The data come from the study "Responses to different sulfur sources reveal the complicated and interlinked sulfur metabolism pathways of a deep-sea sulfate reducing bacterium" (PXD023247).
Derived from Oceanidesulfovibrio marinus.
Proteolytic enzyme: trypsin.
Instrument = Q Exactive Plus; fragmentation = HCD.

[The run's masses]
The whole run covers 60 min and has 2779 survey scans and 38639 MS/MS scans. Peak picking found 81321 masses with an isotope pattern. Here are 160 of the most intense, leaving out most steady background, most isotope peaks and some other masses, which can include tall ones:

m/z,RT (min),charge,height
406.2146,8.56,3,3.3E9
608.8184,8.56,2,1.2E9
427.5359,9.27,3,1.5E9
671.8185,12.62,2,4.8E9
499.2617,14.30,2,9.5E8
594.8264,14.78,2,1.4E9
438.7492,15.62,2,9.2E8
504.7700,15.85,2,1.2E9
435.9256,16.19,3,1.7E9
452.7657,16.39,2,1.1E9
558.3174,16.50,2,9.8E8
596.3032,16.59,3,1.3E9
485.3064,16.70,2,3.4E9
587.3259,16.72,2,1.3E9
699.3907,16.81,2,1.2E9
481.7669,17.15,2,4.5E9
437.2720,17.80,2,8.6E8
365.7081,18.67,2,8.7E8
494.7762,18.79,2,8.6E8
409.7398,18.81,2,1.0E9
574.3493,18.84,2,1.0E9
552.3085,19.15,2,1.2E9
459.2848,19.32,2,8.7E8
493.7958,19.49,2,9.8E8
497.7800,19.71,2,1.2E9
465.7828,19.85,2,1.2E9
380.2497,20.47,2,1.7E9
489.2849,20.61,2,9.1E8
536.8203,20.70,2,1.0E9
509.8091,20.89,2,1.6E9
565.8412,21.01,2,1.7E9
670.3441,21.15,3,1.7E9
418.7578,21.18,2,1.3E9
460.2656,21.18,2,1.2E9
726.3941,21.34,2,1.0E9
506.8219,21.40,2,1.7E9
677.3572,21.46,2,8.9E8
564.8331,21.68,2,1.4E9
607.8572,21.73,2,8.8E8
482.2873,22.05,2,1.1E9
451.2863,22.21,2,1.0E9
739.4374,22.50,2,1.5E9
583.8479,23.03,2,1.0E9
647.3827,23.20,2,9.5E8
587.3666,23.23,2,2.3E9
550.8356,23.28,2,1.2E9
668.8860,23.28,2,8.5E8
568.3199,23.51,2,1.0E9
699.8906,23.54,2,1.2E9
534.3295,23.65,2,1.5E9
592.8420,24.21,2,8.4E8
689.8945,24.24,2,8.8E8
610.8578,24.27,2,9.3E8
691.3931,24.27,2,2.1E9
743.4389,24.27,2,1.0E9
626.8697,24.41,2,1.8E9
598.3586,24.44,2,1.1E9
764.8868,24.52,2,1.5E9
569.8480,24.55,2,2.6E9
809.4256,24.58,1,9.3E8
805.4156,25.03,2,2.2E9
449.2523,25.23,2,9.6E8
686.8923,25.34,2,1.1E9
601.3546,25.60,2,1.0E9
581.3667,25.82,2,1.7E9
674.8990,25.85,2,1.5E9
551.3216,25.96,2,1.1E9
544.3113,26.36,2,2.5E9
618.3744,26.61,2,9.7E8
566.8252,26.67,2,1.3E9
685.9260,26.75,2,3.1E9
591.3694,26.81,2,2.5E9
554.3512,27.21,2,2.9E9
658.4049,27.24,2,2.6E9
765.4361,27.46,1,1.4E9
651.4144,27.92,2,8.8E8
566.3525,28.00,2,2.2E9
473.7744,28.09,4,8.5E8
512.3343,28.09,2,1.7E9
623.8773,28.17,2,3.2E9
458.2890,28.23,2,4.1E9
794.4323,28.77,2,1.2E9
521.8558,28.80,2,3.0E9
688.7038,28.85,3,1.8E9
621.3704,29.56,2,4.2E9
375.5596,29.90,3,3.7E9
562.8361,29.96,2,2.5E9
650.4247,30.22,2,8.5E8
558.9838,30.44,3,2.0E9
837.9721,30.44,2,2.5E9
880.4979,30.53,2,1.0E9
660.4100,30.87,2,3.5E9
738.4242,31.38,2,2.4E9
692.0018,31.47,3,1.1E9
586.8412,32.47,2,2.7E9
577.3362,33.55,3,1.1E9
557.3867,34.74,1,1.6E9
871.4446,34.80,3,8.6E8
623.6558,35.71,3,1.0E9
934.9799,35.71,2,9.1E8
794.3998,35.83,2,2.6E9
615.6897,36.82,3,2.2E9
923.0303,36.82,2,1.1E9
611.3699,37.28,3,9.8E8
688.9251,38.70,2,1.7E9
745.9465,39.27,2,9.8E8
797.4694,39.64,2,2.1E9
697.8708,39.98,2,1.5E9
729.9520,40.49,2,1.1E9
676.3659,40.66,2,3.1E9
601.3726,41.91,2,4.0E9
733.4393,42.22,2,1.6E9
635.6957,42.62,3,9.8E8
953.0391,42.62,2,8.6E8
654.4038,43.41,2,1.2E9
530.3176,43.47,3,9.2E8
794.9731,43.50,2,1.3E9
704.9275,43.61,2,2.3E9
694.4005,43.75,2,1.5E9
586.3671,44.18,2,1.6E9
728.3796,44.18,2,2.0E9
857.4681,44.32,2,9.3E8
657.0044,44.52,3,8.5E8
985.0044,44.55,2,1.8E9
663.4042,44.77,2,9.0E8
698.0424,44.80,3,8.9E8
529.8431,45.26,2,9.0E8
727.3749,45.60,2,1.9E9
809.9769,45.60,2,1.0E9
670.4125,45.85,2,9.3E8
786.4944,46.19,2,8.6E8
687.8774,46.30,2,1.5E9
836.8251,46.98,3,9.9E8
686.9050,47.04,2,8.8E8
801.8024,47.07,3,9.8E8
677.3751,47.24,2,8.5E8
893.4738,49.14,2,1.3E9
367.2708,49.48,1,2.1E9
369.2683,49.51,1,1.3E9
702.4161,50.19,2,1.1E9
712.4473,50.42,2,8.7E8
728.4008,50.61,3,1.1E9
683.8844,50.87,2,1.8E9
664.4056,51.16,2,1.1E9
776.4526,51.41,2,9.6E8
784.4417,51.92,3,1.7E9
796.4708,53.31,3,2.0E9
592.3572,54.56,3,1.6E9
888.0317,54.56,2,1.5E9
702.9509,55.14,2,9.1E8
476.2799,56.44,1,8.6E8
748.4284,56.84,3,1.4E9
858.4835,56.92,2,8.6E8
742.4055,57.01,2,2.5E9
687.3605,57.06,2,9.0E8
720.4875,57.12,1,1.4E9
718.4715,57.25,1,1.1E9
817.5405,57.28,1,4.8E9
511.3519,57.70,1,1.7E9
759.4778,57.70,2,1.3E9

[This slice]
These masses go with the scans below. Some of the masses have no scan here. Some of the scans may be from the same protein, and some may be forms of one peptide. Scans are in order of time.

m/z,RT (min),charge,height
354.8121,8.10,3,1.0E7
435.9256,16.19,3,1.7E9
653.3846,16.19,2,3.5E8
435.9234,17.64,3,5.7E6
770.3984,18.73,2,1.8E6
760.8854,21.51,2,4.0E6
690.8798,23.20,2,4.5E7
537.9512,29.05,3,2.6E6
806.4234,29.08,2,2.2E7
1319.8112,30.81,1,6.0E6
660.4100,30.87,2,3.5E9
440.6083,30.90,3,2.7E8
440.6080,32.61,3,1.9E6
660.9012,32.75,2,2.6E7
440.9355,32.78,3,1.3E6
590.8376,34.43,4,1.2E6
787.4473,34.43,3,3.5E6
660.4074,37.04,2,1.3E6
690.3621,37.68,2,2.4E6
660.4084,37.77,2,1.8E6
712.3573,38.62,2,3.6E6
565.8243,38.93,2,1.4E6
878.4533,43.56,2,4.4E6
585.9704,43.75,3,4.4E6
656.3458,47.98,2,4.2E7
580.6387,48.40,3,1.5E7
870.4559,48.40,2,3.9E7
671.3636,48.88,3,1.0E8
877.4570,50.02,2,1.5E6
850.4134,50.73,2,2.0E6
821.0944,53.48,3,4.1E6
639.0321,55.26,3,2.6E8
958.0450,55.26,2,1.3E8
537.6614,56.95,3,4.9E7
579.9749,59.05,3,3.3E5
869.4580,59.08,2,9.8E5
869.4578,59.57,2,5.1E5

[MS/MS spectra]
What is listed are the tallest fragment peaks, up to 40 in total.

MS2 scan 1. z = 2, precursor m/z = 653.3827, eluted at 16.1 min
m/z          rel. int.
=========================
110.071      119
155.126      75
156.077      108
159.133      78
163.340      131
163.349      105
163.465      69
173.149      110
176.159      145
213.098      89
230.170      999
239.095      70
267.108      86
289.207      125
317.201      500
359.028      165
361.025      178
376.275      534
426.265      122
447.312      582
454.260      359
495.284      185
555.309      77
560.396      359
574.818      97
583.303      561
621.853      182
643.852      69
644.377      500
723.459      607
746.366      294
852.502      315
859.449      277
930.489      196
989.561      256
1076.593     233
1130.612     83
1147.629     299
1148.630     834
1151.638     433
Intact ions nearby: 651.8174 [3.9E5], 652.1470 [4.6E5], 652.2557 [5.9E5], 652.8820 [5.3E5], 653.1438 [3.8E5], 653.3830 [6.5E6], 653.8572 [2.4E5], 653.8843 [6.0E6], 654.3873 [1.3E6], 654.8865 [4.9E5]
Ions assigned: y1 (376.275), y2 (447.312), y3 (560.396), y4 (723.459), y5 (852.502), y6 (989.561), y6++ (495.284), b1 (317.201), b2 (454.260), b3 (583.303), b4 (746.366), b5 (859.449), b6 (930.489), a1 (289.207), a2 (426.265), a3 (555.309), p-H2O++ (644.377), HE internal (267.108), immonium H (110.071), whole tag (230.170)
Candidate: [+229.1629]-SHEYLAK[+229.1629] (99%)
Protein: sulfate adenylyltransferase (sat, A0A6P1ZKR7)

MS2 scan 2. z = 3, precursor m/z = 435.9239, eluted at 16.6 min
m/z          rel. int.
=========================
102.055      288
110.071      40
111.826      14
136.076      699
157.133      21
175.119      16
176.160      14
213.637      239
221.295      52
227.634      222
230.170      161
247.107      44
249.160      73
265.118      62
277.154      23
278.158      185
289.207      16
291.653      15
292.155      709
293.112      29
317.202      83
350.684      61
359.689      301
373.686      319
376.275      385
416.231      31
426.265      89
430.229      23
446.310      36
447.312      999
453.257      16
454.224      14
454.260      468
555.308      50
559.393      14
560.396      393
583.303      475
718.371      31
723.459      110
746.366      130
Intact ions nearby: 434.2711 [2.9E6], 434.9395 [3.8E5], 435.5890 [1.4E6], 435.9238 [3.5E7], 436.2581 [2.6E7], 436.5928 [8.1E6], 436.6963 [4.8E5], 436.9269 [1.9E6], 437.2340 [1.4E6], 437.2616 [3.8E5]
The same neutral mass as scan 1, in a different charge state. Recurring here: that scan's b1, b2, b3, b4, y1, y2, y3 and y4.
Ions assigned: y1 (376.275), y2 (447.312), y3 (560.396), y4 (723.459), b1 (317.202), b2 (454.260), b2++ (227.634), b3 (583.303), b3++ (292.155), b4 (746.366), b4++ (373.686), b5++ (430.229), a1 (289.207), a2 (426.265), a3 (555.308), a4 (718.371), YL-CO internal (249.160), EY-CO internal (265.118), YL internal (277.154), EY internal (293.112), immonium E (102.055), immonium H (110.071), immonium Y (136.076), whole tag (230.170)
Candidate: [+229.1629]-SHEYLAK[+229.1629] (99%)
Protein: sulfate adenylyltransferase (sat, A0A6P1ZKR7)

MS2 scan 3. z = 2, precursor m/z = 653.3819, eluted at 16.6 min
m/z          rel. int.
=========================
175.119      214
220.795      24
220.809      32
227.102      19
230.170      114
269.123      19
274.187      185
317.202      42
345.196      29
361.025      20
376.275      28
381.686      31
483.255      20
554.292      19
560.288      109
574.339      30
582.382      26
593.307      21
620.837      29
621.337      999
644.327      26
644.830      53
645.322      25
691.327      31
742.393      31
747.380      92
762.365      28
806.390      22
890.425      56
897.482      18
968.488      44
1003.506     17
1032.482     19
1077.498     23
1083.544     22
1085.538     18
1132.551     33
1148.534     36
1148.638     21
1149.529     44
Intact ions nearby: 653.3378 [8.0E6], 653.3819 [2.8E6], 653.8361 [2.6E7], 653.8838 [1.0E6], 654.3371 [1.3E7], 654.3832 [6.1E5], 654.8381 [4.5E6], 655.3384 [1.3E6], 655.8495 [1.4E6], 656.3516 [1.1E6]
Ions assigned: y1 (376.275), b1 (317.202), whole tag (230.170)
Candidate: [+229.1629]-SHEYLAK[+229.1629] (90%)
Protein: sulfate adenylyltransferase (sat, A0A6P1ZKR7)

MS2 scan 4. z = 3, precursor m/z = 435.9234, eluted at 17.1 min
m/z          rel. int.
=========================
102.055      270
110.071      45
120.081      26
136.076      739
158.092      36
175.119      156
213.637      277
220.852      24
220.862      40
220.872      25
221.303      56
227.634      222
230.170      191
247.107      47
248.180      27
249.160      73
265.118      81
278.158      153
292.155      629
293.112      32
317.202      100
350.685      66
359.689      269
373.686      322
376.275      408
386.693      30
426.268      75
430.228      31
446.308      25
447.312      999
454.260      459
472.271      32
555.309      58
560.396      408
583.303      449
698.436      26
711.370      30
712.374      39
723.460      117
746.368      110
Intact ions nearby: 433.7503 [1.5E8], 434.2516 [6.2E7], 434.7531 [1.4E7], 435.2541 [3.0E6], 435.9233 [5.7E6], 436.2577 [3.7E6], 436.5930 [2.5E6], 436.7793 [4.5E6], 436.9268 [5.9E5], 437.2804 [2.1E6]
Same precursor as scan 2. Recurring here: that scan's b3++, b4, b4++, b5++, y1, y2, y3 and y4.
Ions assigned: y1 (376.275), y2 (447.312), y3 (560.396), y4 (723.460), b1 (317.202), b2 (454.260), b2++ (227.634), b3 (583.303), b3++ (292.155), b4 (746.368), b4++ (373.686), b5++ (430.228), a2 (426.268), a3 (555.309), EY-CO internal (265.118), EY internal (293.112), immonium E (102.055), immonium H (110.071), immonium Y (136.076), whole tag (230.170)
Candidate: [+229.1629]-SHEYLAK[+229.1629] (99%)
Protein: sulfate adenylyltransferase (sat, A0A6P1ZKR7)

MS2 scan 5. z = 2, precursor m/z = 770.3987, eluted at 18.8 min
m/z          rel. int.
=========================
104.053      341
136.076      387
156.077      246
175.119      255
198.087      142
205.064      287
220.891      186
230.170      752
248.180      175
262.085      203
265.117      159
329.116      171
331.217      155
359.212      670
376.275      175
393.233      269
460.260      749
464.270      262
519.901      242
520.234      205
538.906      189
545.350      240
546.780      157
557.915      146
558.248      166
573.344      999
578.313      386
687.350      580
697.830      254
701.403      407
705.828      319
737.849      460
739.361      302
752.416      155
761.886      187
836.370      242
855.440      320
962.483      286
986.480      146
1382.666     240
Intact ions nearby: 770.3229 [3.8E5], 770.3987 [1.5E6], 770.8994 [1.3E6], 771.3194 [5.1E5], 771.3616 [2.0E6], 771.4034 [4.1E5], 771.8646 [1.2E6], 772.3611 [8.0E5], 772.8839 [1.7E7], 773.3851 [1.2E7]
Ions assigned: y1 (376.275), y6 (962.483), b1 (393.233), b2 (464.270), b3 (578.313), b7-H2O (986.480), p-NH3++ (761.886), immonium Y (136.076), whole tag (230.170)
Candidate: [+229.1629]-YANPEEAC[+57.0215]K[+229.1629] (95%)
Protein: sulfate adenylyltransferase (sat, A0A6P1ZKR7)

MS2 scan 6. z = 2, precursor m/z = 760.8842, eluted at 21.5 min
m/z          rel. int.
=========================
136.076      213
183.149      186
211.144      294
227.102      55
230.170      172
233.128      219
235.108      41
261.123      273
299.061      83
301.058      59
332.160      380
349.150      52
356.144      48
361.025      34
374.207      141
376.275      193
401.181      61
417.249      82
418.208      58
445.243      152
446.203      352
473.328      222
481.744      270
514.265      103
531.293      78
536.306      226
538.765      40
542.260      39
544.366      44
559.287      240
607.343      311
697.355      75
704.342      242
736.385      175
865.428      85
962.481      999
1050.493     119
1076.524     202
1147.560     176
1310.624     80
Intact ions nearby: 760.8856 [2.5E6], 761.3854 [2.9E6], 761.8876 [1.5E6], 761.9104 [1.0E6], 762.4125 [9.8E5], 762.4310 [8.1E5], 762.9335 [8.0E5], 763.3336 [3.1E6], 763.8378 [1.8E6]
Against scan 5, this peptide measures about 19.03 Da lighter. Recurring here: scan 5's y1 and y6. Shifted by that mass: scan 5's b1 to 374.207 (b3 here), b2 to 445.243 (b4 here), b3 to 559.287 (b5 here).
Ions assigned: y1 (376.275), y2 (536.306), y3 (607.343), y4 (736.385), y5 (865.428), y6 (962.481), y6++ (481.744), y7 (1076.524), y7++ (538.765), y8 (1147.560), y9 (1310.624), y10++ (704.342), b2 (211.144), b3 (374.207), b4 (445.243), b5 (559.287), b5-NH3 (542.260), a2 (183.149), a4 (417.249), a5 (531.293), PE internal (227.102), PY-CO internal (233.128), YA internal (235.108), PY internal (261.123), PYA internal (332.160), YAN internal (349.150), PEE internal (356.144), PYAN internal (446.203), immonium Y (136.076), whole tag (230.170)
Candidate: IPYANPEEAC[+57.0215]K[+229.1629] (99%)
Protein: sulfate adenylyltransferase (sat, A0A6P1ZKR7)

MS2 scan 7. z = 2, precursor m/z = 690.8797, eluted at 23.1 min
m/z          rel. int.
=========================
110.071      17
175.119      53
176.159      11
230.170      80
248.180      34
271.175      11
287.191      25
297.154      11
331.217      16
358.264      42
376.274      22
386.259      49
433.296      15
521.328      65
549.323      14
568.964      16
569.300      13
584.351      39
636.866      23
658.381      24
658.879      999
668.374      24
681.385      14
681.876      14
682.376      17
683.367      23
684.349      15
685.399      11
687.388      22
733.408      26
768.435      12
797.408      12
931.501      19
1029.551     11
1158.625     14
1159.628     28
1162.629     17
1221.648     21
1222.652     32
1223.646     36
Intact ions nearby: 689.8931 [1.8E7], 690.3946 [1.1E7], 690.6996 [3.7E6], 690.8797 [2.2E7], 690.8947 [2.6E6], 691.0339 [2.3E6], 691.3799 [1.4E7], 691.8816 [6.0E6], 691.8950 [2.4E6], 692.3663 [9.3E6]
Ions assigned: y1 (175.119), y5 (584.351), y6 (685.399), b1 (287.191), b2 (386.259), b3 (549.323), b5 (797.408), y2-NH3 (271.175), y6-NH3 (668.374), y7-CH4SO (768.435), y8-CH4SO (931.501), b5-CH4SO (733.408), b8-CH4SO (1029.551), a2 (358.264), a3 (521.328), p-CH4SO++ (658.879), p-H2O++ (681.876), whole tag (230.170), p-H2O++ 13C (682.376)
Candidate: [+229.1629]-GVYM[+15.9949]TPAQIR (99%)
Protein: sulfate adenylyltransferase (sat, A0A6P1ZKR7)

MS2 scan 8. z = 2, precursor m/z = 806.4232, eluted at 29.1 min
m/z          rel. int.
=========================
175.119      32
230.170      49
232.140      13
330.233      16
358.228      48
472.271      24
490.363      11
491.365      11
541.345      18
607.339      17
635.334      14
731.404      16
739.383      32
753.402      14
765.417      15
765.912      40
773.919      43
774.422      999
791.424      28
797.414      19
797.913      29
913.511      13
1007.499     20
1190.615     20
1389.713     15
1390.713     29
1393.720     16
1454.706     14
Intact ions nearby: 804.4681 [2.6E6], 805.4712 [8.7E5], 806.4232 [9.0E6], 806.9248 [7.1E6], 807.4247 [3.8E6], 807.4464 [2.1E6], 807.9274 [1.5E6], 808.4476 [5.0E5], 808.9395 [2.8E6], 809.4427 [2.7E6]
Ions assigned: y1 (175.119), y2 (232.140), b1 (358.228), b2 (472.271), b3 (635.334), b5 (791.424), b7 (1007.499), y5-CH4SO (541.345), y9-CH4SO (913.511), y11-CH4SO (1190.615), a1 (330.233), a3 (607.339), p-CH4SO++ (774.422), p-H2O++ (797.414), p-NH3++ (797.913), whole tag (230.170)
Candidate: [+229.1629]-QNYGVSEM[+15.9949]LIGR (99%)
Protein: sulfate adenylyltransferase (sat, A0A6P1ZKR7)

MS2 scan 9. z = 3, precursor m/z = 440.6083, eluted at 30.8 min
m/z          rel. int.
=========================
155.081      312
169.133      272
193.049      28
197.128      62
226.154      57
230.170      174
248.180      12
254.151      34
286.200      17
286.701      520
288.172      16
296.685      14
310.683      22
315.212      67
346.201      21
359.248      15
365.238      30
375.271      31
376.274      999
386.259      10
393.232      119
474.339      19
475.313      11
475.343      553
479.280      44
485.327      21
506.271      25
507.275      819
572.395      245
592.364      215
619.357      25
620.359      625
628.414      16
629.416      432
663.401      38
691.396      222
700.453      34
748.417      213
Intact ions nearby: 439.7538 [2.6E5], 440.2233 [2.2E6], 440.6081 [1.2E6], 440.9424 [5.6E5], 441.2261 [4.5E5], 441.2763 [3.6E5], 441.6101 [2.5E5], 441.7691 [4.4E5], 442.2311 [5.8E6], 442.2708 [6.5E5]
Ions assigned: y1 (376.274), y2 (475.343), y3 (572.395), y3++ (286.701), y4 (629.416), y4++ (315.212), y5 (700.453), b1 (393.232), b2 (507.275), b3 (620.359), b4 (691.396), b5 (748.417), y1-NH3 (359.248), a1 (365.238), a2 (479.280), a3 (592.364), a4 (663.401), GP internal (155.081), PV-CO internal (169.133), PV internal (197.128), GPV internal (254.151), whole tag (230.170)
Candidate: [+229.1629]-YNLAGPVK[+229.1629] (99%)
Protein: sulfate adenylyltransferase (sat, A0A6P1ZKR7)

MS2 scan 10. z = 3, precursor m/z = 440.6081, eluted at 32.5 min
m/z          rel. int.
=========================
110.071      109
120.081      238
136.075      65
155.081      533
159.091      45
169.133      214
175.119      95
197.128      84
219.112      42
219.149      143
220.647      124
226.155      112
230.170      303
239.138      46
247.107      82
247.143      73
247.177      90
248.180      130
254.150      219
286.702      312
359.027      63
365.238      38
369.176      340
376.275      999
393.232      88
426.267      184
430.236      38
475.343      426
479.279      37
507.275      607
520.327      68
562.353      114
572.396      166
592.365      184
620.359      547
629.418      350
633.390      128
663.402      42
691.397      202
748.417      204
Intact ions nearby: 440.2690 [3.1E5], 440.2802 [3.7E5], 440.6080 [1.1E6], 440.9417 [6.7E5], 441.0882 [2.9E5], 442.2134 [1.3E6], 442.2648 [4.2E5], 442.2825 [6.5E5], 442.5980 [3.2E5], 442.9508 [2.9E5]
Same precursor as scan 9, but 2 min later. Recurring here: that scan's b3, b4, b5, y1, y2, y3, y3++ and y4.
Ions assigned: y1 (376.275), y2 (475.343), y3 (572.396), y3++ (286.702), y4 (629.418), b1 (393.232), b2 (507.275), b3 (620.359), b4 (691.397), b5 (748.417), a1 (365.238), a2 (479.279), a3 (592.365), a4 (663.402), GP internal (155.081), PV-CO internal (169.133), PV internal (197.128), GPV internal (254.150), immonium Y (136.075), whole tag (230.170)
Candidate: [+229.1629]-YNLAGPVK[+229.1629] (99%)
Protein: sulfate adenylyltransferase (sat, A0A6P1ZKR7)

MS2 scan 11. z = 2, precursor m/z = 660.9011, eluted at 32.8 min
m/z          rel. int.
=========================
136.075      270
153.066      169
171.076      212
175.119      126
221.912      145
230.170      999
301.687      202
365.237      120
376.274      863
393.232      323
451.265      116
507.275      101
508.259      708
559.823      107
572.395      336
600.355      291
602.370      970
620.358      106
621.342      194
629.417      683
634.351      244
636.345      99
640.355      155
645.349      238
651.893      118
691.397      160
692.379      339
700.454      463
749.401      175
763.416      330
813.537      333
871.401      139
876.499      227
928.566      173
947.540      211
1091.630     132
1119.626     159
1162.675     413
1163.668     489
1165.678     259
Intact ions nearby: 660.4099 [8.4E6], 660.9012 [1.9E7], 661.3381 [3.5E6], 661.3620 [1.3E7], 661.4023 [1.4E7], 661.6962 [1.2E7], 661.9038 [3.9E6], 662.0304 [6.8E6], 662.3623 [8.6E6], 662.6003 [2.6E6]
Compared with scan 9, the neutral mass is about 0.98 Da heavier. The peaks in common include scan 9's b1, y1, y3, y4 and y5. Shifted by that mass: scan 9's b2 to 508.259, b3 to 621.342, b4 to 692.379, b5 to 749.401.
Ions assigned: y1 (376.274), y3 (572.395), y4 (629.417), y5 (700.454), y6 (813.537), y7 (928.566), b1 (393.232), b2 (508.259), b3 (621.342), b4 (692.379), b5 (749.401), a1 (365.237), p-H2O++ (651.893), immonium Y (136.075), whole tag (230.170)
Candidate: [+229.1629]-YN[+0.9840]LAGPVK[+229.1629] (99%)
Protein: sulfate adenylyltransferase (sat, A0A6P1ZKR7)

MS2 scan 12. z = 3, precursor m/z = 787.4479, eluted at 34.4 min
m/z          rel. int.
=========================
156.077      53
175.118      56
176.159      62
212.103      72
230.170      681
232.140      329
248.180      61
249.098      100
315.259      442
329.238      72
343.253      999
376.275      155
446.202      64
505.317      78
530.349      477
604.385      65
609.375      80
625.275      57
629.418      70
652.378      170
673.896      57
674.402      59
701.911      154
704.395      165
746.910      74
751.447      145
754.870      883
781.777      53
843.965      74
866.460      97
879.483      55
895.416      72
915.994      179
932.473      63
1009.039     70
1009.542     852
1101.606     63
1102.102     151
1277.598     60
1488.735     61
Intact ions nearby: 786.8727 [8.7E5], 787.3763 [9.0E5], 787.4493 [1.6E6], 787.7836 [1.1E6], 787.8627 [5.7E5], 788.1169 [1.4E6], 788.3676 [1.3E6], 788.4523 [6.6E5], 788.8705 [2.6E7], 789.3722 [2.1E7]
Ions assigned: y1 (376.275), y3 (530.349), y4 (629.418), y7++ (609.375), y8++ (673.896), y11++ (843.965), y12++ (879.483), y14++ (1009.542), b1 (343.253), b4 (674.402), b11++ (866.460), b12++ (915.994), a1 (315.259), p-NH3+++ (781.777), NP internal (212.103), PYAN internal (446.202), whole tag (230.170)
Candidate: [+229.1629]-IPYANPEEAC[+57.0215]K[+229.1629]VPGK[+229.1629] (99%)
Protein: sulfate adenylyltransferase (sat, A0A6P1ZKR7)

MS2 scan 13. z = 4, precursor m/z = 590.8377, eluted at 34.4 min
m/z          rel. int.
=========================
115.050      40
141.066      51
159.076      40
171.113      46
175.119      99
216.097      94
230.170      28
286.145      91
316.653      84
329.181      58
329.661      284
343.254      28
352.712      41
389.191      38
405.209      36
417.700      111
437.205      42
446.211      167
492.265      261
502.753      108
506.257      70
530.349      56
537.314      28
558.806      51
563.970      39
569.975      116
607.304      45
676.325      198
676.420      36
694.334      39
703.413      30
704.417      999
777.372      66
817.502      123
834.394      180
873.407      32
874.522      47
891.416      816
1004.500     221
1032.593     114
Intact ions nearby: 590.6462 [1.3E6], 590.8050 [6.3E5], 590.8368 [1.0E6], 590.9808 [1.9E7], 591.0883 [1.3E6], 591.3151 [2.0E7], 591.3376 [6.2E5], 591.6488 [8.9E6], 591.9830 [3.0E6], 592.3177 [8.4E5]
Ions assigned: y3 (530.349), b1 (343.254), whole tag (230.170)
Candidate: [+229.1629]-IPYANPEEAC[+57.0215]K[+229.1629]VPGK[+229.1629] (60%)
Protein: sulfate adenylyltransferase (sat, A0A6P1ZKR7), if the peptide is right

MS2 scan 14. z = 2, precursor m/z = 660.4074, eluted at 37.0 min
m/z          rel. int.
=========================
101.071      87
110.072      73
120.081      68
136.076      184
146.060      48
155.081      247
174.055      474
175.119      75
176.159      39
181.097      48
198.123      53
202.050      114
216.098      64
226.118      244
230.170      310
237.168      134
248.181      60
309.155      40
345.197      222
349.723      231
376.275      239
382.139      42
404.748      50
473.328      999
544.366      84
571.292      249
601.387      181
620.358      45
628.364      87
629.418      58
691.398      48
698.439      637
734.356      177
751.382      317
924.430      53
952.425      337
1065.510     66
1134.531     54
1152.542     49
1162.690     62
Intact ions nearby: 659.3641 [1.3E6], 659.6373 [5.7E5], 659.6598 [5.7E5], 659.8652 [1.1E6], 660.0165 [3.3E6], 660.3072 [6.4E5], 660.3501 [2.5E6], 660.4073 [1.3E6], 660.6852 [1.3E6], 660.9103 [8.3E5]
Same neutral mass as scan 10, in a different charge state, but 4 min later. The peaks in common include that scan's b3, b4, y1 and y4.
Ions assigned: y1 (376.275), y4 (629.418), b3 (620.358), b4 (691.398), immonium Y (136.076), whole tag (230.170)
Candidate: [+229.1629]-YNLAGPVK[+229.1629] (85%); or [+229.1629]-YNLAGVPK[+229.1629] (5%)
Protein: sulfate adenylyltransferase (sat, A0A6P1ZKR7)

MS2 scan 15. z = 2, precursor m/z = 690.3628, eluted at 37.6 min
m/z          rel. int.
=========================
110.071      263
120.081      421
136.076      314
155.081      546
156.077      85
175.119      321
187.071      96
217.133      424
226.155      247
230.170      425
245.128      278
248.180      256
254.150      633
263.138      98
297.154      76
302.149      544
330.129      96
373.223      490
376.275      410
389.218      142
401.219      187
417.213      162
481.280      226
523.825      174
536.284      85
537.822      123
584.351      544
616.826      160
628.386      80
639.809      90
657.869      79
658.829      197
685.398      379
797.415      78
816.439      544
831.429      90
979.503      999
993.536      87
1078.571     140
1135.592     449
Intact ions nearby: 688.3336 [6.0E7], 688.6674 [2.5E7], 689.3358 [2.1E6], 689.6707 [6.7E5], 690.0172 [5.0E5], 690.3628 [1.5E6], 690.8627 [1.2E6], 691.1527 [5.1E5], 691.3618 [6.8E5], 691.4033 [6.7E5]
Relative to scan 7, this peptide measures about 1.03 Da lighter. Shared peaks include that scan's y1, y5 and y6.
Ions assigned: y1 (175.119), y5 (584.351), y6 (685.398), y7 (816.439), y8 (979.503), y9 (1078.571), y10 (1135.592), y11++ (616.826), b2 (245.128), b3 (302.149), b4 (401.219), a2 (217.133), a4 (373.223), PG internal (155.081), PGV internal (254.150), VY internal (263.138), PAQ internal (297.154), PGVY internal (417.213), immonium F (120.081), immonium Y (136.076)
Candidate: FPGVYMTPAQIR (99%)
Protein: sulfate adenylyltransferase (sat, A0A6P1ZKR7)

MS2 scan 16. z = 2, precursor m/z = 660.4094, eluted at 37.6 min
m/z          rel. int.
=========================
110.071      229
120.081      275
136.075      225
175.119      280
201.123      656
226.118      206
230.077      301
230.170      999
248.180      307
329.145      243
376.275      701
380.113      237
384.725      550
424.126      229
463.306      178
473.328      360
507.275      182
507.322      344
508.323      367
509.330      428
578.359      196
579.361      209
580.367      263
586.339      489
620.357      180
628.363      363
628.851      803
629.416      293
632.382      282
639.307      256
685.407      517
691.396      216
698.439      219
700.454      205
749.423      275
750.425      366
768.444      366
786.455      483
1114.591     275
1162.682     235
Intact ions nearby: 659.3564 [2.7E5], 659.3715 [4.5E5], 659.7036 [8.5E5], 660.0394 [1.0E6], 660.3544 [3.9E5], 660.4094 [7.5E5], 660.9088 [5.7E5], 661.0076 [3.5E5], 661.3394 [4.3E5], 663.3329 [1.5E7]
The same neutral mass as scan 9, at another charge, but 7 min later. The peaks in common include scan 9's b2, b3, b4, y1, y4 and y5.
Ions assigned: y1 (376.275), y4 (629.416), y5 (700.454), b2 (507.275), b3 (620.357), b4 (691.396), immonium Y (136.075), whole tag (230.170)
Candidate: [+229.1629]-YNLAGPVK[+229.1629] (90%)
Protein: sulfate adenylyltransferase (sat, A0A6P1ZKR7)

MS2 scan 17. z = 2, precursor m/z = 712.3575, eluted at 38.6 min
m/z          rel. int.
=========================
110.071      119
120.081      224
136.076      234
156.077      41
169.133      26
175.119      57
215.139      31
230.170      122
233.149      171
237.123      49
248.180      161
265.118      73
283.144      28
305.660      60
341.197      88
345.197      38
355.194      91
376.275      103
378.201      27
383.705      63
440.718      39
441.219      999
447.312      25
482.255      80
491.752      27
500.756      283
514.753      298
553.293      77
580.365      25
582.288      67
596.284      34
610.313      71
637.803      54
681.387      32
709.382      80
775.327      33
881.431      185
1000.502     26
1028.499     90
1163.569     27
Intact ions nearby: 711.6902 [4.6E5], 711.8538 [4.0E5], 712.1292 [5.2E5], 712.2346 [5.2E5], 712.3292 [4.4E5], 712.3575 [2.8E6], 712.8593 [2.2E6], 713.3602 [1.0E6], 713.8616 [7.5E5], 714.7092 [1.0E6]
Ions assigned: y2 (233.149), b1 (345.197), b2 (482.255), b3 (553.293), b4 (610.313), b5 (709.382), b5++ (355.194), b6++ (383.705), b7 (881.431), b7++ (441.219), b8 (1028.499), b8++ (514.753), b9++ (596.284), y2-H2O (215.139), y3-H2O (378.201), b10-H2O++ (637.803), a5 (681.387), a8 (1000.502), YT-CO internal (237.123), YT internal (265.118), immonium H (110.071), immonium F (120.081), immonium Y (136.076), whole tag (230.170)
Candidate: [+229.1629]-DHAGVGDFYTL (99%)
Protein: sulfate adenylyltransferase (sat, A0A6P1ZKR7)

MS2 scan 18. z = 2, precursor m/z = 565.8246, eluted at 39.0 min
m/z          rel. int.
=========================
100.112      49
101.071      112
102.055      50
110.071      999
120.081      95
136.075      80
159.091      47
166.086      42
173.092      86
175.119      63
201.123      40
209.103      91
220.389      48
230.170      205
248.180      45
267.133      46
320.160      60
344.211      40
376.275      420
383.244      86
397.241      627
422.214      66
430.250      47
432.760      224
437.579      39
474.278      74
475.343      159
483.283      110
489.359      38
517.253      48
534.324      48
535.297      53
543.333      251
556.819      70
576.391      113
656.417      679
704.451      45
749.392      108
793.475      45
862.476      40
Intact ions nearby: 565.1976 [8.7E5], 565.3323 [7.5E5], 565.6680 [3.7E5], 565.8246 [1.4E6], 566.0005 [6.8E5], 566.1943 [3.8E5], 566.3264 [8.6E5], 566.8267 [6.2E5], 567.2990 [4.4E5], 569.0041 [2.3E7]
Ions assigned: y1 (166.086), y2 (267.133), b2 (430.250), b3 (543.333), b4 (656.417), b5 (793.475), b5++ (397.241), b6++ (432.760), b7++ (483.283), y3-H2O (320.160), b7-H2O++ (474.278), p-H2O++ (556.819), AT internal (173.092), HA internal (209.103), immonium E (102.055), immonium H (110.071), immonium F (120.081), whole tag (230.170)
Candidate: [+229.1629]-EALLHATF (98%)
Protein: sulfate adenylyltransferase (sat, A0A6P1ZKR7)

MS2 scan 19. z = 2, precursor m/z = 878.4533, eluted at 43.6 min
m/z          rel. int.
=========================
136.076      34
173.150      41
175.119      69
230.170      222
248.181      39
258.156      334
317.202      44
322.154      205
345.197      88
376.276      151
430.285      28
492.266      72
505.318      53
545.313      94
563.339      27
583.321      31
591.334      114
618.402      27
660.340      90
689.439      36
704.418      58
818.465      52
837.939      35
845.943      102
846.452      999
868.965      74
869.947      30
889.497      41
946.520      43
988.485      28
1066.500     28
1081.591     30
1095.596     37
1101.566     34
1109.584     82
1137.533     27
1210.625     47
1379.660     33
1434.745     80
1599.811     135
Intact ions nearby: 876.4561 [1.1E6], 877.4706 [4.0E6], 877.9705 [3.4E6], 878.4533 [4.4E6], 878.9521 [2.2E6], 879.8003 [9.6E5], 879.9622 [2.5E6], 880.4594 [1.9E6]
Ions assigned: y1 (175.119), y2 (322.154), b1 (345.197), b2 (492.266), b3 (591.334), b4 (704.418), b5 (818.465), b6 (889.497), b7 (946.520), b8 (1109.584), b11 (1434.745), y2-CH4SO (258.156), y5-CH4SO (583.321), y9-CH4SO (988.485), y10-CH4SO (1101.566), a1 (317.202), a3 (563.339), a8 (1081.591), p-CH4SO++ (846.452), immonium Y (136.076), whole tag (230.170)
Candidate: [+229.1629]-DFVINAGYPLDM[+15.9949]R (99%)
Protein: sulfate adenylyltransferase (sat, A0A6P1ZKR7)

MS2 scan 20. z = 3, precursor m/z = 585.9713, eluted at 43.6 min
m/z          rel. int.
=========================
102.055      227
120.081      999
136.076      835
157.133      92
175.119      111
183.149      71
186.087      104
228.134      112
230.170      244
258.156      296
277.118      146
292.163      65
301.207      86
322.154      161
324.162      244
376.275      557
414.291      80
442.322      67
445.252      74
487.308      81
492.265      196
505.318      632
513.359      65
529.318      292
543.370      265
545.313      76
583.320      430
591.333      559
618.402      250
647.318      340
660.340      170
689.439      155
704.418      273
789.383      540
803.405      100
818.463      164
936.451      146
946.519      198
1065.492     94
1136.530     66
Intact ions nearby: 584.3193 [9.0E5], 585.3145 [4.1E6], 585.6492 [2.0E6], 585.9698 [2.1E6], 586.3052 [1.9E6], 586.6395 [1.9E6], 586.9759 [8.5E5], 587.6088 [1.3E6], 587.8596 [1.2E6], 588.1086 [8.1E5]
The same neutral mass as scan 19, at another charge and at about the same time. The peaks in common include that scan's b2, b3, b4, b5, b7, y1 and y2.
Ions assigned: y1 (175.119), y2 (322.154), y5 (647.318), y5++ (324.162), b2 (492.265), b3 (591.333), b4 (704.418), b5 (818.463), b7 (946.519), y2-CH4SO (258.156), y5-CH4SO (583.320), y5-CH4SO++ (292.163), y7-CH4SO (803.405), NA internal (186.087), IN internal (228.134), immonium F (120.081), immonium Y (136.076), whole tag (230.170)
Candidate: [+229.1629]-DFVINAGYPLDM[+15.9949]R (99%)
Protein: sulfate adenylyltransferase (sat, A0A6P1ZKR7)

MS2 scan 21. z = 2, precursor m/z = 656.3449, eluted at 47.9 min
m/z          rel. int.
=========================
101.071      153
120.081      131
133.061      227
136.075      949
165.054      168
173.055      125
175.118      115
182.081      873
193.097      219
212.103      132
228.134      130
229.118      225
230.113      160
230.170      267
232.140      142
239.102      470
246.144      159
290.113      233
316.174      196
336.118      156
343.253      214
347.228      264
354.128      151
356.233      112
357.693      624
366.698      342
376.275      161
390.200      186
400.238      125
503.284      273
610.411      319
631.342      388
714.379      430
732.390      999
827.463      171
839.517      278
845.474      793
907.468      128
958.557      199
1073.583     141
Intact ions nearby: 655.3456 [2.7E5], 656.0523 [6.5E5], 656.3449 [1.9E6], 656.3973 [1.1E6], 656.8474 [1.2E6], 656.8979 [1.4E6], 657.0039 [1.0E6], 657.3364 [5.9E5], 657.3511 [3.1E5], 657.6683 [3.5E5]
Ions assigned: y1 (182.081), y2 (239.102), y3 (354.128), b1 (390.200), b2 (503.284), b3 (631.342), b4 (732.390), b5 (845.474), b6 (958.557), b7 (1073.583), y3-H2O (336.118), b4-H2O (714.379), b5-H2O (827.463), DG internal (173.055), QT-H2O internal (212.103), ID internal (229.118), QT internal (230.113), immonium Q (101.071), immonium Y (136.075), whole tag (230.170)
Candidate: [+229.1629]-C[+57.0215]IQTLIDGY (99%)
Protein: sulfate adenylyltransferase (sat, A0A6P1ZKR7)

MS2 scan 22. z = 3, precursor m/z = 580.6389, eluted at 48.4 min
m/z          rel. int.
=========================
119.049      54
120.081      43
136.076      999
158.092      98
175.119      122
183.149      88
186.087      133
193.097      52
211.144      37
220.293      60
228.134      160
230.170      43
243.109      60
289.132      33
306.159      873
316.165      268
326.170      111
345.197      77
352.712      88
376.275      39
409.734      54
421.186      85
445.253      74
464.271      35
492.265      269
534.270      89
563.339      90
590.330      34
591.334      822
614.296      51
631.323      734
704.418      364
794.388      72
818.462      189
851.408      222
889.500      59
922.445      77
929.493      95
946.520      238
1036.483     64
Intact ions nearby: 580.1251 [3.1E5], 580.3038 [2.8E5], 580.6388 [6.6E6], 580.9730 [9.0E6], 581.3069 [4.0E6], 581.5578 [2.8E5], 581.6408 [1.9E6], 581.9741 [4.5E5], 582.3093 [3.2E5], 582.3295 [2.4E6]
Against scan 19, the neutral mass is about 16.00 Da lighter. Shared peaks include scan 19's b1, b2, b3, b4, b5, b6, b7 and y1. Shifted by that mass: scan 19's y2 to 306.159.
Ions assigned: y1 (175.119), y2 (306.159), y3 (421.186), y4 (534.270), y5 (631.323), y5++ (316.165), y6 (794.388), y7 (851.408), y8 (922.445), y9 (1036.483), b1 (345.197), b2 (492.265), b3 (591.334), b4 (704.418), b5 (818.462), b6 (889.500), b7 (946.520), y1-NH3 (158.092), y2-NH3 (289.132), y5-NH3 (614.296), b7-NH3 (929.493), a2 (464.271), a3 (563.339), PL-CO internal (183.149), NA internal (186.087), PL internal (211.144), IN internal (228.134), NAG internal (243.109), PLD internal (326.170), immonium F (120.081), immonium Y (136.076), whole tag (230.170)
Candidate: [+229.1629]-DFVINAGYPLDMR (99%)
Protein: sulfate adenylyltransferase (sat, A0A6P1ZKR7)

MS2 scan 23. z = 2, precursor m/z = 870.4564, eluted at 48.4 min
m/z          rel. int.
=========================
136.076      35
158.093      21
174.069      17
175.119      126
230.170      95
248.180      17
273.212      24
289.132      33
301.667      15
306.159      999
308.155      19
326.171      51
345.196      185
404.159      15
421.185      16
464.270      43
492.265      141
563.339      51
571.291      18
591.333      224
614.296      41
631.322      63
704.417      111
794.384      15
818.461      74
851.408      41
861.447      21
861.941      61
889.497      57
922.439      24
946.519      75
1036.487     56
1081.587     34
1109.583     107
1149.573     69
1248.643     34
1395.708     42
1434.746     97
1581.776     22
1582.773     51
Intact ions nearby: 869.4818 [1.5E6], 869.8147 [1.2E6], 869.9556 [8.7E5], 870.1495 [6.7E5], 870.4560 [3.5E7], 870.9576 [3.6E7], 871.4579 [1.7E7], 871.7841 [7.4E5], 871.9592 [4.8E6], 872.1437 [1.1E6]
Same neutral mass as scan 22, in a different charge state and at about the same time. Recurring here: that scan's y1, y2, y3, y5, y6, y7, y8 and y9.
Ions assigned: y1 (175.119), y2 (306.159), y3 (421.185), y5 (631.322), y6 (794.384), y7 (851.408), y8 (922.439), y9 (1036.487), y10 (1149.573), y11 (1248.643), y12 (1395.708), b1 (345.196), b2 (492.265), b3 (591.333), b4 (704.417), b5 (818.461), b6 (889.497), b7 (946.519), b8 (1109.583), b11 (1434.746), y1-NH3 (158.093), y2-NH3 (289.132), y3-NH3 (404.159), y5-NH3 (614.296), a2 (464.270), a3 (563.339), a8 (1081.587), p-H2O++ (861.447), p-NH3++ (861.941), PLD internal (326.171), immonium Y (136.076), whole tag (230.170)
Candidate: [+229.1629]-DFVINAGYPLDMR (99%)
Protein: sulfate adenylyltransferase (sat, A0A6P1ZKR7)

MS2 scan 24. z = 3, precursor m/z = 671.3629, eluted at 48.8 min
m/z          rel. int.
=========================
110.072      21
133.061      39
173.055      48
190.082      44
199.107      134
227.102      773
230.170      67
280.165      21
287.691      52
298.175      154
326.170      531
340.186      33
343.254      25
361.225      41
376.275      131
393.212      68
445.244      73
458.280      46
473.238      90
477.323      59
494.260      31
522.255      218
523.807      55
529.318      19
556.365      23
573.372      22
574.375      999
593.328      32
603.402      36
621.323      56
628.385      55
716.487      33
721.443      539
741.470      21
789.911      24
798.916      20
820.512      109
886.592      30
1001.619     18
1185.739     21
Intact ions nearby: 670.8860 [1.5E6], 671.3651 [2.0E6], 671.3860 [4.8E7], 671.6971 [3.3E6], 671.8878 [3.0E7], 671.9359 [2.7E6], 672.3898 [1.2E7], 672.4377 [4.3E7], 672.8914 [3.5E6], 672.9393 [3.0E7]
Ions assigned: y1 (133.061), y2 (190.082), b1 (343.254), b4 (628.385), b13++ (798.916), y2-NH3 (173.055), b13-H2O++ (789.911), immonium H (110.072), whole tag (230.170)
Candidate: [+229.1629]-LGVETC[+57.0215]DGVVIHSLIGN (75%)
Protein: sulfate adenylyltransferase (sat, A0A6P1ZKR7), if the peptide is right

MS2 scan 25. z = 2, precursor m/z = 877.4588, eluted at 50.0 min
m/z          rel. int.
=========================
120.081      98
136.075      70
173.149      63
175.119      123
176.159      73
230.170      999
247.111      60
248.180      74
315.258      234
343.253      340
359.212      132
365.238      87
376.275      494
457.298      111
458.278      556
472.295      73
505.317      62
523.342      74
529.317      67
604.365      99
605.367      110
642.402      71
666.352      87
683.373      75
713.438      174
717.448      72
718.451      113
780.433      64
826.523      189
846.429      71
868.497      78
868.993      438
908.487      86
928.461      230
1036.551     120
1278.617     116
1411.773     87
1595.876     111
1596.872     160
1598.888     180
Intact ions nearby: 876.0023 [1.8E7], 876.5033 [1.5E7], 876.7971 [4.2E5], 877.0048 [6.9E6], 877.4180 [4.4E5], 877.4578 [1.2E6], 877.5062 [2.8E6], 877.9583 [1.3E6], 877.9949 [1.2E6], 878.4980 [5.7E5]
Ions assigned: y1 (376.275), y2 (523.342), y3 (683.373), y4 (846.429), b1 (343.253), b2 (458.278), y3-NH3 (666.352), y7-H2O (1278.617), a1 (315.258), immonium F (120.081), immonium Y (136.075), whole tag (230.170)
Candidate: [+229.1629]-IDW[+15.9949]TFYC[+57.0215]FK[+229.1629] (70%)
Protein: sulfate adenylyltransferase (sat, A0A6P1ZKR7), if the peptide is right

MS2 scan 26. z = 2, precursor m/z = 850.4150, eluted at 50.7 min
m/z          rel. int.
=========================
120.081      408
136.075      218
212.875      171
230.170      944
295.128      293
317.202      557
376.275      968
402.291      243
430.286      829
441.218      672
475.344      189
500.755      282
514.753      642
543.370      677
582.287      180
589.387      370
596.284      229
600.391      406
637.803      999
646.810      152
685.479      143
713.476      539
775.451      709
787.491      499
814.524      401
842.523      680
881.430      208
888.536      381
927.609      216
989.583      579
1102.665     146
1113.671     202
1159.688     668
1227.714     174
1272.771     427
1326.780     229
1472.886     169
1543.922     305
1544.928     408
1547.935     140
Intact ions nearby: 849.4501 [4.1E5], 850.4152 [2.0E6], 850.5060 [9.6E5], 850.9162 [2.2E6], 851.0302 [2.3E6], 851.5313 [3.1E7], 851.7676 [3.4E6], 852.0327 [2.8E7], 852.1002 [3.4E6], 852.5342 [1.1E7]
Against scan 17, the neutral mass is about 276.12 Da heavier. The peaks in common include that scan's b7, b7++, b8++ and b9++.
Ions assigned: y2 (295.128), b7 (881.430), b7++ (441.218), b8++ (514.753), b9++ (596.284), b10++ (646.810), b10-H2O++ (637.803), a1 (317.202), immonium F (120.081), immonium Y (136.075), whole tag (230.170)
Candidate: [+229.1629]-DHAGVGDFYTLFE (65%)
Protein: sulfate adenylyltransferase (sat, A0A6P1ZKR7), if the peptide is right

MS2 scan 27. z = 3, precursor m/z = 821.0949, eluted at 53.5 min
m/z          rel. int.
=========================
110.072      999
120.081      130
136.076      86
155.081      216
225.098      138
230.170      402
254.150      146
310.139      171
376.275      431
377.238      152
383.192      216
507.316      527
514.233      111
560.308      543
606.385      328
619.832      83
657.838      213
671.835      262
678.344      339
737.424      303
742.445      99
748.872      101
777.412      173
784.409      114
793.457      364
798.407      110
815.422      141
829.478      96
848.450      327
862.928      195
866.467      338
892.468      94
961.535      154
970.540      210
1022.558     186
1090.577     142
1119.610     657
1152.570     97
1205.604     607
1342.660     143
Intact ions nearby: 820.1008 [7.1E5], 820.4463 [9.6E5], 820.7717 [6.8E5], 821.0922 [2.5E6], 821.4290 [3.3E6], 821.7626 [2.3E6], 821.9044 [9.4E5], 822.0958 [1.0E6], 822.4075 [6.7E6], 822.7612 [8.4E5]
Ions assigned: y1 (376.275), y2 (507.316), y3 (606.385), y4 (737.424), y5 (866.467), y7 (1022.558), y8 (1119.610), y8++ (560.308), y14++ (892.468), b1 (377.238), b3 (678.344), b4 (777.412), b5 (848.450), b6 (961.535), b7 (1090.577), b8 (1205.604), b9 (1342.660), b9++ (671.835), b11++ (748.872), b12++ (798.407), b13++ (862.928), p-NH3+++ (815.422), PG internal (155.081), PGV internal (254.150), PGVQ[+0.9840] internal (383.192), PGVQ[+0.9840]M internal (514.233), immonium H (110.072), immonium F (120.081), whole tag (230.170)
Candidate: [+229.1629]-FWDVALEDHPGVQ[+0.9840]MVMK[+229.1629] (99%)
Protein: sulfate adenylyltransferase (sat, A0A6P1ZKR7)

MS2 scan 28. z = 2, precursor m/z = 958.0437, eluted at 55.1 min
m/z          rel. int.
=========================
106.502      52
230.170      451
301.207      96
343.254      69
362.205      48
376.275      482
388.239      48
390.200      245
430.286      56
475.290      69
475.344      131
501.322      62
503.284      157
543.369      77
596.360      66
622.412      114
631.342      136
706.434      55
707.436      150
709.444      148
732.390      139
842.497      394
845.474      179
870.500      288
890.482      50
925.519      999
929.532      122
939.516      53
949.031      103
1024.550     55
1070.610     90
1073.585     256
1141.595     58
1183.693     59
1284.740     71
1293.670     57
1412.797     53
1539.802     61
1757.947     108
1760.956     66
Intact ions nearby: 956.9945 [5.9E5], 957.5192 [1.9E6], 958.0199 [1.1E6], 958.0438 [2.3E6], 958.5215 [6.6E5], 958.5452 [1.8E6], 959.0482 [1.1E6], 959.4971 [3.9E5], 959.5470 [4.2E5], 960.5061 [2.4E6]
Compared with scan 21, this peptide measures about 603.40 Da heavier. The peaks in common include scan 21's b1, b2, b3, b4, b5 and b7. Moved by the same mass: that scan's y2 to 842.497 (y5 here).
Ions assigned: y1 (376.275), y2 (475.344), y3 (622.412), y5 (842.497), y7 (1070.610), y8 (1183.693), y9 (1284.740), y10 (1412.797), b1 (390.200), b2 (503.284), b3 (631.342), b4 (732.390), b5 (845.474), b7 (1073.585), b9 (1293.670), b11 (1539.802), y6-H2O (939.516), a1 (362.205), a2 (475.290), p-H2O++ (949.031), whole tag (230.170)
Candidate: [+229.1629]-C[+57.0215]IQTLIDGYFVK[+229.1629] (99%)
Protein: sulfate adenylyltransferase (sat, A0A6P1ZKR7)
Likely also present: [+229.1629]-ASLM[+15.9949]ELAEDLGYK[+229.1629], 2+, precursor 957.52. Ions: b2 (388.239), b3 (501.322), y3 (596.360), y4 (709.444), b6 (890.482), y7 (1024.550)

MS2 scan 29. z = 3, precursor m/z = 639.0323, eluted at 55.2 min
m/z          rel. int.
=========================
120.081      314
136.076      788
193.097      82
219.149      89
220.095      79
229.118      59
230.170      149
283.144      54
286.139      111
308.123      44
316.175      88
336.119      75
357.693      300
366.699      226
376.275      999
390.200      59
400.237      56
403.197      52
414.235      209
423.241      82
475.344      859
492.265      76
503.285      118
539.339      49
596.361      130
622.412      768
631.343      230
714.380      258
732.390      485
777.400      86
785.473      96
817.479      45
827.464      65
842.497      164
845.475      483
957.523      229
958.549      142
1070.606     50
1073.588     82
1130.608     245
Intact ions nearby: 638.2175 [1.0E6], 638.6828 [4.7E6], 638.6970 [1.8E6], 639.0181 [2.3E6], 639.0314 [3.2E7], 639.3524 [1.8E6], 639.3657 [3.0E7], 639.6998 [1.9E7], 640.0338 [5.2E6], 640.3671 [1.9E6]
The same neutral mass as scan 28, in a different charge state and at about the same time. Shared peaks include scan 28's b4, b5, b7, y1, y2, y3, y5 and y7.
Ions assigned: y1 (376.275), y2 (475.344), y3 (622.412), y4 (785.473), y5 (842.497), y6 (957.523), y7 (1070.606), b1 (390.200), b2 (503.285), b3 (631.343), b4 (732.390), b5 (845.475), b7 (1073.588), b8 (1130.608), b4-H2O (714.380), b5-H2O (827.464), a5 (817.479), ID internal (229.118), IDG internal (286.139), DGY internal (336.119), immonium F (120.081), immonium Y (136.076), whole tag (230.170)
Candidate: [+229.1629]-C[+57.0215]IQTLIDGYFVK[+229.1629] (99%)
Protein: sulfate adenylyltransferase (sat, A0A6P1ZKR7)

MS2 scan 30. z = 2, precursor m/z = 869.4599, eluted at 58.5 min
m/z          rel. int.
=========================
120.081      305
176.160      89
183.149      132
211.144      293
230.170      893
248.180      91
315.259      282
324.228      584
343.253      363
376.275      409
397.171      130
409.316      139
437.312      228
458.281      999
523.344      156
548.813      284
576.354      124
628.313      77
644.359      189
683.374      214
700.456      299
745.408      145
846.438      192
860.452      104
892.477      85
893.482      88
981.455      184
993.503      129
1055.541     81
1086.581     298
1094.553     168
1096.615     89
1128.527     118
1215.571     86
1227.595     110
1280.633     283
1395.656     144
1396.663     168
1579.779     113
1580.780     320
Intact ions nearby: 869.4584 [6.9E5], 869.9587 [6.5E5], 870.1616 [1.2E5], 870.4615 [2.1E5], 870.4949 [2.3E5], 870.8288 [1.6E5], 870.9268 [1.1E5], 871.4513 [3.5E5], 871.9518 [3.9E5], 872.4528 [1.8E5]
Ions assigned: y1 (376.275), y2 (523.344), y3 (683.374), y4 (846.438), y5 (993.503), y6 (1094.553), y7 (1280.633), y8 (1395.656), b1 (343.253), b2 (458.281), b3 (644.359), b4 (745.408), b5 (892.477), b6 (1055.541), b7 (1215.571), a1 (315.259), p-H2O++ (860.452), immonium F (120.081), whole tag (230.170), b5 13C (893.482), y8 13C (1396.663)
Candidate: [+229.1629]-IDWTFYC[+57.0215]FK[+229.1629] (99%)
Protein: sulfate adenylyltransferase (sat, A0A6P1ZKR7)

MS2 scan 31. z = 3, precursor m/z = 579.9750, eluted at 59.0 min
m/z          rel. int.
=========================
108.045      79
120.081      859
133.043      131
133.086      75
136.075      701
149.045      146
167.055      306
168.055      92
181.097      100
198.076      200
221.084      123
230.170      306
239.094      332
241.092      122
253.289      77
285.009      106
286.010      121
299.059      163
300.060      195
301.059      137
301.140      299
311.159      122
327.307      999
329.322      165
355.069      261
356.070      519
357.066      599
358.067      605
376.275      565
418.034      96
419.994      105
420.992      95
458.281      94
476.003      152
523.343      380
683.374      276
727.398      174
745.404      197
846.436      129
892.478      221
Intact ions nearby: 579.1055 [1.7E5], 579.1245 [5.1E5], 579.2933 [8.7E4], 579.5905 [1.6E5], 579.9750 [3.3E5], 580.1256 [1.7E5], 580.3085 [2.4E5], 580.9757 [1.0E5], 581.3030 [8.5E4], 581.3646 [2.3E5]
The same neutral mass as scan 30, in a different charge state and at about the same time. Recurring here: that scan's b2, b4, b5, y1, y2, y3 and y4.
Ions assigned: y1 (376.275), y2 (523.343), y3 (683.374), y4 (846.436), b2 (458.281), b4 (745.404), b5 (892.478), b4-H2O (727.398), immonium F (120.081), immonium C(cam) (133.043), immonium Y (136.075), whole tag (230.170)
Candidate: [+229.1629]-IDWTFYC[+57.0215]FK[+229.1629] (99%)
Protein: sulfate adenylyltransferase (sat, A0A6P1ZKR7)

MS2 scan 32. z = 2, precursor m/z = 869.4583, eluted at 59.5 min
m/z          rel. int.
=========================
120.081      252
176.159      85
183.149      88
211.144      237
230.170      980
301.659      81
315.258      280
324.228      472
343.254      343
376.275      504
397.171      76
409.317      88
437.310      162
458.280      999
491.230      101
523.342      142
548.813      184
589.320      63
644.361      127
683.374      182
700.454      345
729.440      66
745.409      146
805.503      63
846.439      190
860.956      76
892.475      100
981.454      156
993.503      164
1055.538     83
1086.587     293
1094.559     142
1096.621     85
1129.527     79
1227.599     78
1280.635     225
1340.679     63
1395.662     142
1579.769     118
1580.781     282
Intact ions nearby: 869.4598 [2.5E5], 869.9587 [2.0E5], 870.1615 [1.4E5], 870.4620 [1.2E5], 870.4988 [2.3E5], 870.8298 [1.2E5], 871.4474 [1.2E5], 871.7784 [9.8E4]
The same neutral mass as scan 31, in a different charge state. Shared peaks include that scan's b2, b4, b5, y1, y2, y3 and y4.
Ions assigned: y1 (376.275), y2 (523.342), y3 (683.374), y4 (846.439), y5 (993.503), y6 (1094.559), y7 (1280.635), y8 (1395.662), b1 (343.254), b2 (458.280), b3 (644.361), b4 (745.409), b5 (892.475), b6 (1055.538), a1 (315.258), immonium F (120.081), whole tag (230.170)
Candidate: [+229.1629]-IDWTFYC[+57.0215]FK[+229.1629] (99%)
Protein: sulfate adenylyltransferase (sat, A0A6P1ZKR7)

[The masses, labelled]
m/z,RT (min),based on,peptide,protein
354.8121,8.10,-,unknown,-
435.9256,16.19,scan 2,[+229.1629]-SHEYLAK[+229.1629],sat
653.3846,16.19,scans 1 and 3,[+229.1629]-SHEYLAK[+229.1629],sat
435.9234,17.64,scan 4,[+229.1629]-SHEYLAK[+229.1629],sat
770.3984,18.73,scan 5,[+229.1629]-YANPEEAC[+57.0215]K[+229.1629],sat
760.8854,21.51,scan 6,IPYANPEEAC[+57.0215]K[+229.1629],sat
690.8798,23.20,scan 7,[+229.1629]-GVYM[+15.9949]TPAQIR,sat
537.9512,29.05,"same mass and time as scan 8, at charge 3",[+229.1629]-QNYGVSEM[+15.9949]LIGR,sat
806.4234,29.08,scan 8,[+229.1629]-QNYGVSEM[+15.9949]LIGR,sat
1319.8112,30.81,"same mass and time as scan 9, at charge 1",[+229.1629]-YNLAGPVK[+229.1629],sat
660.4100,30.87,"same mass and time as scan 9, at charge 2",[+229.1629]-YNLAGPVK[+229.1629],sat
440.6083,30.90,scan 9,[+229.1629]-YNLAGPVK[+229.1629],sat
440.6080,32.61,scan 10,[+229.1629]-YNLAGPVK[+229.1629],sat
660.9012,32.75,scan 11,[+229.1629]-YN[+0.9840]LAGPVK[+229.1629],sat
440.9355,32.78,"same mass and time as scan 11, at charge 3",[+229.1629]-YN[+0.9840]LAGPVK[+229.1629],sat
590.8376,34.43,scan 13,[+229.1629]-IPYANPEEAC[+57.0215]K[+229.1629]VPGK[+229.1629] (uncertain),"sat, if the peptide is right"
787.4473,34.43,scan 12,[+229.1629]-IPYANPEEAC[+57.0215]K[+229.1629]VPGK[+229.1629],sat
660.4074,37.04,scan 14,[+229.1629]-YNLAGPVK[+229.1629],sat
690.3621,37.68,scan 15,FPGVYMTPAQIR,sat
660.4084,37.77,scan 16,[+229.1629]-YNLAGPVK[+229.1629],sat
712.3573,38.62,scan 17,[+229.1629]-DHAGVGDFYTL,sat
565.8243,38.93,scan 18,[+229.1629]-EALLHATF,sat
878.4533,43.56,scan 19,[+229.1629]-DFVINAGYPLDM[+15.9949]R,sat
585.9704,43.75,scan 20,[+229.1629]-DFVINAGYPLDM[+15.9949]R,sat
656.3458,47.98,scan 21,[+229.1629]-C[+57.0215]IQTLIDGY,sat
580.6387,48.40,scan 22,[+229.1629]-DFVINAGYPLDMR,sat
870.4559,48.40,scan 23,[+229.1629]-DFVINAGYPLDMR,sat
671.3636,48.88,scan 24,[+229.1629]-LGVETC[+57.0215]DGVVIHSLIGN (uncertain),"sat, if the peptide is right"
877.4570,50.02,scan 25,[+229.1629]-IDW[+15.9949]TFYC[+57.0215]FK[+229.1629] (uncertain),"sat, if the peptide is right"
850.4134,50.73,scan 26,[+229.1629]-DHAGVGDFYTLFE (uncertain),"sat, if the peptide is right"
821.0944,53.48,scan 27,[+229.1629]-FWDVALEDHPGVQ[+0.9840]MVMK[+229.1629],sat
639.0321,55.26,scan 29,[+229.1629]-C[+57.0215]IQTLIDGYFVK[+229.1629],sat
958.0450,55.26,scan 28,[+229.1629]-C[+57.0215]IQTLIDGYFVK[+229.1629],sat
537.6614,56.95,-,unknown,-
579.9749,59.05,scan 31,[+229.1629]-IDWTFYC[+57.0215]FK[+229.1629],sat
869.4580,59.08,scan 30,[+229.1629]-IDWTFYC[+57.0215]FK[+229.1629],sat
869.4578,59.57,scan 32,[+229.1629]-IDWTFYC[+57.0215]FK[+229.1629],sat

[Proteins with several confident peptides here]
- Scans 1, 2, 3, 4, 5, 6, 7, 8, 9, 10, 11, 12, 14, 15, 16, 17, 18, 19, 20, 21, 22, 23, 27, 28, 29, 30, 31 and 32: 15 peptides of sulfate adenylyltransferase (sat, A0A6P1ZKR7). These scans cover residues 144-160, 164-171, 182-193, 216-222, 253-277, 283-290, 292-314, 324-338 and 347-355 of its 428 residues. Scans 13, 24, 25 and 26 may belong here too.